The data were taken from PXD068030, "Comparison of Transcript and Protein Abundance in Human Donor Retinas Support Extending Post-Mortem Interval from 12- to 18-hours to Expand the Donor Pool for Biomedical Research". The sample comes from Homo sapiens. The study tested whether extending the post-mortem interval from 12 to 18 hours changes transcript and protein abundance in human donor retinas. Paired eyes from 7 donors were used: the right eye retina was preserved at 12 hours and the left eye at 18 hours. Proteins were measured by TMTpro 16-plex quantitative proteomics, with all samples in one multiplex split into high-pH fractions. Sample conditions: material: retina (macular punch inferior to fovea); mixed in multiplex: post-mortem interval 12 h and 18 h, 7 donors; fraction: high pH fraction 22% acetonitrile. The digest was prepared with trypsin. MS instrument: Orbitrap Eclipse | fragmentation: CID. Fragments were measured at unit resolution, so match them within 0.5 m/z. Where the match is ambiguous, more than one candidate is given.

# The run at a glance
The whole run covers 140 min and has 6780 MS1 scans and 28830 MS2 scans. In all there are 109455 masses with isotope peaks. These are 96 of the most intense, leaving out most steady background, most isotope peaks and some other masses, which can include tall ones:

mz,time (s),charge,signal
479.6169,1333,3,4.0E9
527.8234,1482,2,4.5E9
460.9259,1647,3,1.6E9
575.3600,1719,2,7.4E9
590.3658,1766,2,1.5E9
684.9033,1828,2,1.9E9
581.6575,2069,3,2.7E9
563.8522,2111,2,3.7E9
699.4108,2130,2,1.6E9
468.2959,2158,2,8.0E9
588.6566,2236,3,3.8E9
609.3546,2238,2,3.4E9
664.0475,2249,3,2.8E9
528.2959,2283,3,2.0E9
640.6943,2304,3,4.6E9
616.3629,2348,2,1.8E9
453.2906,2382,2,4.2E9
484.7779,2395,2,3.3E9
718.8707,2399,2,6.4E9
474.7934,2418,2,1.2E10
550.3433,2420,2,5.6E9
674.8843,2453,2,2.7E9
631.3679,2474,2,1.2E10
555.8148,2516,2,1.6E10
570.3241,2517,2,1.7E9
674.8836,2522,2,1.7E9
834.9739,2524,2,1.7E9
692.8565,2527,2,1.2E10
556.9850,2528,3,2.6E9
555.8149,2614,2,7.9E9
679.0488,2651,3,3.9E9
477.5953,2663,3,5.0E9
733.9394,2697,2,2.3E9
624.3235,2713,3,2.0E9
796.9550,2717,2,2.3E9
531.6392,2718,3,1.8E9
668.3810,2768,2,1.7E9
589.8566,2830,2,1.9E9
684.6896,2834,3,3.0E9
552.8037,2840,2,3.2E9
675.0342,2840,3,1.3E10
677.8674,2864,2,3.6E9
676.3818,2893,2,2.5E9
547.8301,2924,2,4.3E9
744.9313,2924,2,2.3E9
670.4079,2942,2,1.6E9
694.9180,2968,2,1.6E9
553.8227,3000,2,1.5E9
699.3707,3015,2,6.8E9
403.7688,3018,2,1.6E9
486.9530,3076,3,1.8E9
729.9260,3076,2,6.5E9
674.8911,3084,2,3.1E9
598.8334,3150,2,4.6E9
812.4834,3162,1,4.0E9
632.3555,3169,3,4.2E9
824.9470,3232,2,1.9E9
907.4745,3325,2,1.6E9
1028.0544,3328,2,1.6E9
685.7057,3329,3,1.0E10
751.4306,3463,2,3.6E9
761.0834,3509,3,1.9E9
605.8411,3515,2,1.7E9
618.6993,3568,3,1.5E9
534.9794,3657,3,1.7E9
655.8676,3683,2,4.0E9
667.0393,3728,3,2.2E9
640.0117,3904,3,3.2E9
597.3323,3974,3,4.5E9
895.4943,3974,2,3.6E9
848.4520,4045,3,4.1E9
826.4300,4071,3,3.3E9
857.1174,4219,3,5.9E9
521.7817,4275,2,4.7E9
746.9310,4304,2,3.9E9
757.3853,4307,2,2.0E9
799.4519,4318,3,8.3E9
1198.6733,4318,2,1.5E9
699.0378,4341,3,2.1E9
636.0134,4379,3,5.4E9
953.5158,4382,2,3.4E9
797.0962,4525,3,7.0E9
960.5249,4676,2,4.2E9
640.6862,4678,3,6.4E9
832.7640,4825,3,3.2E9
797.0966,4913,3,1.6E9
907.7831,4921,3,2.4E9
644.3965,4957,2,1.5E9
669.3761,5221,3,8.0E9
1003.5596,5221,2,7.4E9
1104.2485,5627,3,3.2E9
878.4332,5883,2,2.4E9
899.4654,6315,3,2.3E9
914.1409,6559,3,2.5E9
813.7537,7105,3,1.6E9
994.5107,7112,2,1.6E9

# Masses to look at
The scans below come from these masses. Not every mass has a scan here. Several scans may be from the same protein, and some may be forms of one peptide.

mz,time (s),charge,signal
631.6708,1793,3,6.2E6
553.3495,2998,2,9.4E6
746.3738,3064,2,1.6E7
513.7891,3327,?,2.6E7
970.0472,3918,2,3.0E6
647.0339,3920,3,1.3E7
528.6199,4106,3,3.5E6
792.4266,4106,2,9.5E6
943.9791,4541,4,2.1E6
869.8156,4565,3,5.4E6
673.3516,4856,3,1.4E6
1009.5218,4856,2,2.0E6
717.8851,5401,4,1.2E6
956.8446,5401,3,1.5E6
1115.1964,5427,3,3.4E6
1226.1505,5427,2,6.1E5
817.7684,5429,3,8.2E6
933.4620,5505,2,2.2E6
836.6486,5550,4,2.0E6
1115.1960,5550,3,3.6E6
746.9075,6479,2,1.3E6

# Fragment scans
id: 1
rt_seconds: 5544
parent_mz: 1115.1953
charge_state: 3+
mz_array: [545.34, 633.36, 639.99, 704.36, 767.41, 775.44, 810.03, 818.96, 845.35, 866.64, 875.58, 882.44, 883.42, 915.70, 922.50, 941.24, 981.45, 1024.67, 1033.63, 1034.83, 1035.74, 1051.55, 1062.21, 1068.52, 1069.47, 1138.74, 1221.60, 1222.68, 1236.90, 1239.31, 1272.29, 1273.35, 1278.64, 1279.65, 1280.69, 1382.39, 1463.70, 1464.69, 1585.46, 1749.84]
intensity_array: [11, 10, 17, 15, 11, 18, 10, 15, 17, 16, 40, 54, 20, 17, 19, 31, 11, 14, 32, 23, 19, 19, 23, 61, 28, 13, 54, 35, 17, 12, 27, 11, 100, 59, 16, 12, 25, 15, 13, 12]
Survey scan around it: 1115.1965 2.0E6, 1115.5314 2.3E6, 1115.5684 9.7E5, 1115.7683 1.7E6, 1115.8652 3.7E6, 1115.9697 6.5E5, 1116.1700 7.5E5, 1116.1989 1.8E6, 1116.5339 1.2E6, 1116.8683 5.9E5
Best hit: [+304.2071]-EAQAAM[+15.9949]EGLN[+0.9840]GQDLMGQPISVDWC[+57.0215]FVR - 0.85; or [+304.2071]-EAQAAM[+15.9949]EGLNGQ[+0.9840]DLMGQPISVDWC[+57.0215]FVR - 0.05
Labelled peaks, taking the likeliest candidate:
767.41 y5
882.44 y6
981.45 y7
1068.52 y8
1278.64 y10
639.99 y10++
1463.70 y12
1062.21 y18++
633.36 b3
704.36 b4
775.44 b5
922.50 b6
1051.55 b7
1221.60 b9
818.96 b13++
1749.84 b14
875.58 b14++
941.24 b15++
1033.63 b17++
1138.74 b19++
1382.39 b23++
1585.46 b26++
810.03 b13-H2O++
866.64 b14-H2O++
1024.67 b17-H2O++
883.42 y6 M+1
1069.47 y8 M+1
1222.68 b9 M+1
1279.65 y10 M+1
1464.69 y12 M+1

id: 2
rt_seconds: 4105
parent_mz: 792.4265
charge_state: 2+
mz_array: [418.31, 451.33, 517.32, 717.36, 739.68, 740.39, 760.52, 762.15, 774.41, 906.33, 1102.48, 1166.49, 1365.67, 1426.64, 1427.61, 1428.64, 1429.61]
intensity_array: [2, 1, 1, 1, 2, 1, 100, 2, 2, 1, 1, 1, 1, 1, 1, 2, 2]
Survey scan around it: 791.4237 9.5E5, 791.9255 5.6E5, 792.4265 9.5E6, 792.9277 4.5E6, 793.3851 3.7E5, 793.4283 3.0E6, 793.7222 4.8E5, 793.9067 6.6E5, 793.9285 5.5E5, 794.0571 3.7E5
Best hit: [+304.2071]-LVM[+15.9949]ELSGEMVR - 0.85
Labelled peaks: none

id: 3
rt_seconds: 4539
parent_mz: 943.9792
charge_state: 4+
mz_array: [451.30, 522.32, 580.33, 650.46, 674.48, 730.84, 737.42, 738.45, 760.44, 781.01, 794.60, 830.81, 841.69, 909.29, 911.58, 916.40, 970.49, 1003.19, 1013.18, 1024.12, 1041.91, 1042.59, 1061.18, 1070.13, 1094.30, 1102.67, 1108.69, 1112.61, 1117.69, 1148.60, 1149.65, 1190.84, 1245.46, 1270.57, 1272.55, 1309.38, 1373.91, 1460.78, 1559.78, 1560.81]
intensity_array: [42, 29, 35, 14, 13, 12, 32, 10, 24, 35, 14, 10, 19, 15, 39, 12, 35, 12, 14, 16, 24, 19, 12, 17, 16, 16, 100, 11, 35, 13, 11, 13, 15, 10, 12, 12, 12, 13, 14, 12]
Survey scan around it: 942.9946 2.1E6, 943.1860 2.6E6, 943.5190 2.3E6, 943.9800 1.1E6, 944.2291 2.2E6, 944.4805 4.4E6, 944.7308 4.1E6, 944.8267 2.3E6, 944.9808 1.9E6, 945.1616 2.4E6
Best hit: [+304.2071]-VADGLPLAASMQEDEQSGR[+0.9840]DLQQYQSQAK[+304.2071] - 0.50; or [+304.2071]-VADGLPLAASMQEDEQSGRDLQ[+0.9840]QYQSQAK[+304.2071] - 0.10; or [+304.2071]-VADGLPLAASMQEDEQ[+0.9840]SGRDLQQYQSQAK[+304.2071] - 0.10; or [+304.2071]-VADGLPLAASMQEDEQSGRDLQQYQ[+0.9840]SQAK[+304.2071] - 0.05
Labelled peaks, taking the likeliest candidate:
451.30 y1
522.32 y2
650.46 y3
737.42 y4
911.58 y21+++
760.44 b5
970.49 b7
1112.61 b9
794.60 b13++
916.40 b15++
1024.12 b17++
1245.46 b21++
1309.38 b22++
1559.78 a13
738.45 y4 M+1

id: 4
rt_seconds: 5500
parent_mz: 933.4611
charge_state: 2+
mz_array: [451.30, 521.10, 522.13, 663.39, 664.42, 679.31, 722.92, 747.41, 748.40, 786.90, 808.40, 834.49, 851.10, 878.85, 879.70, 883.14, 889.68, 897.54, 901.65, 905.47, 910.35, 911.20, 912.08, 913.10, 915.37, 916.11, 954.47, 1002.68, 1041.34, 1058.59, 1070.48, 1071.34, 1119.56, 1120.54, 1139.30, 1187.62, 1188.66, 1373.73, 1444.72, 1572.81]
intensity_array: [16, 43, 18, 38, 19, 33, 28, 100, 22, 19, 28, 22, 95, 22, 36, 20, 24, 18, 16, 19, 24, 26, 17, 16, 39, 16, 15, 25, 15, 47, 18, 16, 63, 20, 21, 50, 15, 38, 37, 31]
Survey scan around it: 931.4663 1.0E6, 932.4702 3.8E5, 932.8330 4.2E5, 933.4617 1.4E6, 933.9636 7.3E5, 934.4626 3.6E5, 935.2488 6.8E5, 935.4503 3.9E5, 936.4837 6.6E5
Best hit: [+304.2071]-QWQPDVEWAQQF - 0.99
Labelled peaks:
679.31 y5
808.40 y6
1119.56 y9
747.41 b3
1058.59 b6
1187.62 b7
1373.73 b8
1444.72 b9
1572.81 b10
748.40 b3 M+1
1120.54 y9 M+1
1188.66 b7 M+1

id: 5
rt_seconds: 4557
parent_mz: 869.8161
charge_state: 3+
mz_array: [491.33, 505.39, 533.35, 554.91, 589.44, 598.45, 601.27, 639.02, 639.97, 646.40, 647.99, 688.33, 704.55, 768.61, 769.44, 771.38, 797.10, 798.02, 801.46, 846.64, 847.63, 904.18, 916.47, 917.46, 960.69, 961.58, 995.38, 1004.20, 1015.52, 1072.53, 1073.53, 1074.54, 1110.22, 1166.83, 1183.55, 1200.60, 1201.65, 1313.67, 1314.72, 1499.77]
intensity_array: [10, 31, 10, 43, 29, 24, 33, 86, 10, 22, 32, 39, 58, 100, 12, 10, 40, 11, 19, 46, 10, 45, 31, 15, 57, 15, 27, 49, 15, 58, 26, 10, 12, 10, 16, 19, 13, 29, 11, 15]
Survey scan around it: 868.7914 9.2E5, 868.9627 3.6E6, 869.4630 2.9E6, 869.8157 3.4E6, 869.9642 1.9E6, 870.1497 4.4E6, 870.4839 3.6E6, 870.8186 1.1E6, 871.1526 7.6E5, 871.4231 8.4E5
Best hit: [+304.2071]-EVLPEHVSVLQGVDLSPDITR - 0.99
Labelled peaks:
601.27 y5
688.33 y6
801.46 y7
916.47 y8
1015.52 y9
1072.53 y10
1200.60 y11
1313.67 y12
1499.77 y14
533.35 b2
646.40 b3
554.91 b7++
598.45 b8++
647.99 b9++
704.55 b10++
768.61 b11++
797.10 b12++
846.64 b13++
904.18 b14++
960.69 b15++
1004.20 b16++
1110.22 b18++
1166.83 b19++
1183.55 y11-NH3
505.39 a2 or b6++
917.46 y8 M+1
1073.53 y10 M+1
1201.65 y11 M+1
1314.72 y12 M+1

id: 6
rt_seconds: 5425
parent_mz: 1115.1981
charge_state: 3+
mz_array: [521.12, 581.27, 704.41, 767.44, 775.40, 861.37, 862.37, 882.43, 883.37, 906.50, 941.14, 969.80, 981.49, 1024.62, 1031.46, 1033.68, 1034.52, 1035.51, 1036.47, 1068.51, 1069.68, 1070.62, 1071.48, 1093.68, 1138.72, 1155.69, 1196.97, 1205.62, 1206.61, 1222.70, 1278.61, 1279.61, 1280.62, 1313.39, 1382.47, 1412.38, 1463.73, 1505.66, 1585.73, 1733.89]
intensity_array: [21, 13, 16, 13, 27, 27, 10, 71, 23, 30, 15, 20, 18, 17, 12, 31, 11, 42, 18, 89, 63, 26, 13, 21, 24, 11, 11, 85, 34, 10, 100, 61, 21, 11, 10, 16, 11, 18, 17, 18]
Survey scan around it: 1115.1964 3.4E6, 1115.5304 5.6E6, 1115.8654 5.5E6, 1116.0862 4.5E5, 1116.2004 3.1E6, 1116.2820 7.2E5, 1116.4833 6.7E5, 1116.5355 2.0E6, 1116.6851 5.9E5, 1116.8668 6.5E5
Same precursor as scan 1, but 2 min earlier. A modification may sit on another residue here, which would move the fragments between the two sites. The peaks in common include that scan's b23++, b26++, y5, y6, y7, y8, y10 and y12.
Best hit: [+304.2071]-EAQAAMEGLN[+0.9840]GQDLM[+15.9949]GQPISVDWC[+57.0215]FVR - 0.60; or [+304.2071]-EAQAAMEGLNGQ[+0.9840]DLM[+15.9949]GQPISVDWC[+57.0215]FVR - 0.05
Labelled peaks, taking the likeliest candidate:
581.27 y4
767.44 y5
882.43 y6
981.49 y7
1068.51 y8
1278.61 y10
1463.73 y12
704.41 b4
775.40 b5
906.50 b6
1035.51 b7
1205.62 b9
1505.66 b12
1733.89 b14
941.14 b15++
969.80 b16++
1033.68 b17++
1138.72 b19++
1382.47 b23++
1585.73 b26++
1024.62 b17-H2O++
1222.70 b21-H2O++
883.37 y6 M+1
1036.47 b7 M+1
1069.68 y8 M+1
1206.61 b9 M+1
1279.61 y10 M+1

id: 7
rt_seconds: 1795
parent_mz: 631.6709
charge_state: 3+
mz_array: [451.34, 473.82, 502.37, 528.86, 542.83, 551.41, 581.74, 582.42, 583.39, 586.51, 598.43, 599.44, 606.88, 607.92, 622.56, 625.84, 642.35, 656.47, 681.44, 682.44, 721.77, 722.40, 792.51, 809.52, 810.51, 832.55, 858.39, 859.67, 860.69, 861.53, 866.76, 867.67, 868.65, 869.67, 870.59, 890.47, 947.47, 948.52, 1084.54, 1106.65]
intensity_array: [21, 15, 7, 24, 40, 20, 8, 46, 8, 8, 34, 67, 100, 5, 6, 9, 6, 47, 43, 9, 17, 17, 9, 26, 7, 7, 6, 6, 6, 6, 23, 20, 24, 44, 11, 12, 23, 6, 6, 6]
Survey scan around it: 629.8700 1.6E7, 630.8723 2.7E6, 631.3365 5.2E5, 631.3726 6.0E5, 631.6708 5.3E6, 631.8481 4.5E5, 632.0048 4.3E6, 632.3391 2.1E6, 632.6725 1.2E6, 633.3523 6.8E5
Best hit: [+304.2071]-EQC[+57.0215]PAGHQVMK[+304.2071] - 0.99
Labelled peaks:
451.34 y1
582.42 y2
681.44 y3
809.52 y4
473.82 y5++
502.37 y6++
586.51 y8++
722.40 b3
890.47 b5
947.47 b6
1084.54 b7
542.83 b7++
606.88 b8++
656.47 b9++
792.51 y4-NH3
625.84 parent-H2O+++
583.39 y2 M+1
682.44 y3 M+1
810.51 y4 M+1
948.52 b6 M+1

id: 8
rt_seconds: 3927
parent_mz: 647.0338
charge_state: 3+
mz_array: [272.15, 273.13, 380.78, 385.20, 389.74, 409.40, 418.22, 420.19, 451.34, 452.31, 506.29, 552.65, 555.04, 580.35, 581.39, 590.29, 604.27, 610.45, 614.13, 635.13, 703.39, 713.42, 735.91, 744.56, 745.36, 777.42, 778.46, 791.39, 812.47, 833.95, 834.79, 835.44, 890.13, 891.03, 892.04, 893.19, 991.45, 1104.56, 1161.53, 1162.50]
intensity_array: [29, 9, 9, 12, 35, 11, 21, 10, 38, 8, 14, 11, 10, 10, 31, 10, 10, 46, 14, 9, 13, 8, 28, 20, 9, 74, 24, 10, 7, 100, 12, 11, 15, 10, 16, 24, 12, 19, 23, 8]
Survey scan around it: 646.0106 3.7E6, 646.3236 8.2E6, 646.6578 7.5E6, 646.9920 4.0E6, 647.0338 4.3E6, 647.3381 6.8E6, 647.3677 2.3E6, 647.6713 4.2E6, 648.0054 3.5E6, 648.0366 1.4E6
Best hit: [+304.2071]-TLEDIDLGPTEK[+304.2071] - 0.90
Labelled peaks:
451.34 y1
580.35 y2
778.46 y4
389.74 y4++
835.44 y5
418.22 y5++
991.45 b6
1104.56 b7
552.65 b7++
1161.53 b8
581.39 b8++
735.91 b11-H2O++
452.31 y1 M+1
1162.50 b8 M+1

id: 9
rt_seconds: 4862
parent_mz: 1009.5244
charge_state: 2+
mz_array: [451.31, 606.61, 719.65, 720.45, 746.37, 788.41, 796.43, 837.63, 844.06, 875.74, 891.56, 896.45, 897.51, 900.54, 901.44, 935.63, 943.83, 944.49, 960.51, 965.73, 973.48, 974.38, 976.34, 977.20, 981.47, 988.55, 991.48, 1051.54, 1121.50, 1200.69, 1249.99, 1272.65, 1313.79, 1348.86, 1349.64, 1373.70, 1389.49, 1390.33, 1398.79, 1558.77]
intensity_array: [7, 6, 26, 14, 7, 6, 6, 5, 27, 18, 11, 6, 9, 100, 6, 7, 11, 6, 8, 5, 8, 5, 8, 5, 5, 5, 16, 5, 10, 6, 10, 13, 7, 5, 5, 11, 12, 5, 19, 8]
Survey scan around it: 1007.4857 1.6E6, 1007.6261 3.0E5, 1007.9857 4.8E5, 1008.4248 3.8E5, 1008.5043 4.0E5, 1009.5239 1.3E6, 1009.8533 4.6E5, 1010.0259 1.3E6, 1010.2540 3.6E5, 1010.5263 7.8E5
Best hit: [+304.2071]-AVTGYTDPYTGQQISL - 0.90
Labelled peaks:
746.37 y7
1121.50 y10
796.43 b5
897.51 b6
1272.65 b9
1373.70 b10
1558.77 b12
988.55 y9-H2O

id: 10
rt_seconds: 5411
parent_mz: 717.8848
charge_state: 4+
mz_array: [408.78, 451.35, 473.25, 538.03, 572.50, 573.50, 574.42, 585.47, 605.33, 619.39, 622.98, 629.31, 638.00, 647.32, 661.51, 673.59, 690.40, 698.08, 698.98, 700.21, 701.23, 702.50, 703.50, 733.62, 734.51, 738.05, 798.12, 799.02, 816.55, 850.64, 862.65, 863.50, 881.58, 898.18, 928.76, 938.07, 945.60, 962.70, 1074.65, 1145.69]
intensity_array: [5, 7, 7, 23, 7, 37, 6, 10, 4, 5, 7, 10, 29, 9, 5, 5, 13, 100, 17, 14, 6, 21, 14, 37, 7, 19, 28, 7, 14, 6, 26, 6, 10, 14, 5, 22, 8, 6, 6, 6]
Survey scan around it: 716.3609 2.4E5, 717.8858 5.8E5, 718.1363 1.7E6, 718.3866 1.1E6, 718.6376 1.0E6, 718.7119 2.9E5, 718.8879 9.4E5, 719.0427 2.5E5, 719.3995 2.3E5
Best hit: [+304.2071]-LTAIIEEAEEAPGARPQLQDAWR - 0.90
Labelled peaks:
585.47 y9++
698.08 y12++
733.62 y13++
798.12 y14++
862.65 y15++
898.18 y16++
962.70 y17++
816.55 b5
945.60 b6
1074.65 b7
538.03 b7++
1145.69 b8
573.50 b8++
638.00 b9++
702.50 b10++
738.05 b11++
850.64 b14++
928.76 b15++
572.50 b3-H2O

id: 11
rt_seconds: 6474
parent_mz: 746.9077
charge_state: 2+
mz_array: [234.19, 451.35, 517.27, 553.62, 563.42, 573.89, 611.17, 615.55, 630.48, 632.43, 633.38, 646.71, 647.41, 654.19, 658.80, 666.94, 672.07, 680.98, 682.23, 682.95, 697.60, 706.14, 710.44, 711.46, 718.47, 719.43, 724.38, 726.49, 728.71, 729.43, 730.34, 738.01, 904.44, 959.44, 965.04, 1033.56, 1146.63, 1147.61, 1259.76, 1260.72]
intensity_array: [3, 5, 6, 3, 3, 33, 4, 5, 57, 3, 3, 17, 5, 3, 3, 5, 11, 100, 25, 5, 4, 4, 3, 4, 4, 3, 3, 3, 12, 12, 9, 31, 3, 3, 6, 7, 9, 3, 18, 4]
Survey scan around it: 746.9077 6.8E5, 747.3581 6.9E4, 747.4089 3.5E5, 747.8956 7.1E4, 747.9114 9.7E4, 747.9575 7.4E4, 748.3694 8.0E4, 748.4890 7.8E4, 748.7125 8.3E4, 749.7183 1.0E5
Best hit: [+304.2071]-LDELEELLTN - 0.90
Labelled peaks:
234.19 y2
718.47 y6
904.44 b5
1033.56 b6
1146.63 b7
1259.76 b8
738.01 parent-H2O++
1147.61 b7 M+1
1260.72 b8 M+1

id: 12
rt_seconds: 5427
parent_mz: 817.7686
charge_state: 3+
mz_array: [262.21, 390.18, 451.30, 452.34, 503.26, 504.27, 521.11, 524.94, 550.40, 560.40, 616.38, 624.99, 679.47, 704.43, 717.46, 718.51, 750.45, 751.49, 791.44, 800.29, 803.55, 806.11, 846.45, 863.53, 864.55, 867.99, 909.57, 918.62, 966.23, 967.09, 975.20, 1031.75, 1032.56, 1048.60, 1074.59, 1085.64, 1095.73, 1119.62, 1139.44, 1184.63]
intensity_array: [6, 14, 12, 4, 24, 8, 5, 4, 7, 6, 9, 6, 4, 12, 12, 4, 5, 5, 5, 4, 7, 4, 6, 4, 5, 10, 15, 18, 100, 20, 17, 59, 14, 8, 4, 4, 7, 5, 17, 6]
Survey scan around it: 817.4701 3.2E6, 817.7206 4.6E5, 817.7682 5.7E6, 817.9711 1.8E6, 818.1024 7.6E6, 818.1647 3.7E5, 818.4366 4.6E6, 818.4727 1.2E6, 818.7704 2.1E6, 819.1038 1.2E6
Best hit: [+304.2071]-VNSVSSGLAEEDLETLLQSR - 0.99
Labelled peaks:
262.21 y2
390.18 y3
503.26 y4
616.38 y5
717.46 y6
846.45 y7
1074.59 y9
704.43 b4
791.44 b5
1048.60 b8
1119.62 b9
624.99 b10++
803.55 b13++
867.99 b14++
918.62 b15++
975.20 b16++
1031.75 b17++
1095.73 b18++
1139.44 b19++
909.57 b15-H2O++
966.23 b16-H2O++
504.27 y4 M+1
718.51 y6 M+1

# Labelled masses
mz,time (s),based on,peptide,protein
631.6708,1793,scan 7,[+304.2071]-EQC[+57.0215]PAGHQVMK[+304.2071],NEIL2
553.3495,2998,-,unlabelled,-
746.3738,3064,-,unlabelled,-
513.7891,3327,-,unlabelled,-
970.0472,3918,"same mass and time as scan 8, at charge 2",[+304.2071]-TLEDIDLGPTEK[+304.2071],CLYBL
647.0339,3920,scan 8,[+304.2071]-TLEDIDLGPTEK[+304.2071],CLYBL
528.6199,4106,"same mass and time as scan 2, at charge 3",[+304.2071]-LVM[+15.9949]ELSGEMVR,NDUFS2
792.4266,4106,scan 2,[+304.2071]-LVM[+15.9949]ELSGEMVR,NDUFS2
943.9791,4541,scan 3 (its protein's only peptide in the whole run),[+304.2071]-VADGLPLAASMQEDEQSGR[+0.9840]DLQQYQSQAK[+304.2071] (uncertain),"SEC22B, if the peptide is right (rests on one peptide)"
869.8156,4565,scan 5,[+304.2071]-EVLPEHVSVLQGVDLSPDITR,EPM2AIP1
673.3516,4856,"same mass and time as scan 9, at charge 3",[+304.2071]-AVTGYTDPYTGQQISL,EPPK1
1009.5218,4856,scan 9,[+304.2071]-AVTGYTDPYTGQQISL,EPPK1
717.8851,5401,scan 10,[+304.2071]-LTAIIEEAEEAPGARPQLQDAWR,EPPK1
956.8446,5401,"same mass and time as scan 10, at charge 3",[+304.2071]-LTAIIEEAEEAPGARPQLQDAWR,EPPK1
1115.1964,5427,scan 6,[+304.2071]-EAQAAMEGLN[+0.9840]GQDLM[+15.9949]GQPISVDWC[+57.0215]FVR (uncertain),"RBM8A, if the peptide is right"
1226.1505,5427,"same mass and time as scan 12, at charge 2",[+304.2071]-VNSVSSGLAEEDLETLLQSR,CLYBL
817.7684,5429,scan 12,[+304.2071]-VNSVSSGLAEEDLETLLQSR,CLYBL
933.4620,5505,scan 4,[+304.2071]-QWQPDVEWAQQF,NDUFS2
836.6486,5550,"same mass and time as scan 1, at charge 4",[+304.2071]-EAQAAM[+15.9949]EGLN[+0.9840]GQDLMGQPISVDWC[+57.0215]FVR (site uncertain),RBM8A
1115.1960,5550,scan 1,[+304.2071]-EAQAAM[+15.9949]EGLN[+0.9840]GQDLMGQPISVDWC[+57.0215]FVR (site uncertain),RBM8A
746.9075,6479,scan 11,[+304.2071]-LDELEELLTN,NDUFS2

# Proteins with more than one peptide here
- Scans 2, 4 and 11: 3 peptides of NADH dehydrogenase [ubiquinone] iron-sulfur protein 2, mitochondrial (NDUFS2, O75306). These scans cover residues 36-47, 97-107 and 255-264 of its 463 residues.
- Scans 8 and 12: 2 peptides of Citramalyl-CoA lyase, mitochondrial (CLYBL, Q8N0X4). These scans cover residues 93-104 and 108-127 of its 340 residues.
- Scans 9 and 10: 2 peptides of Epiplakin (EPPK1, P58107). These scans cover residues 687-702 and 2571-2593 of its 5088 residues.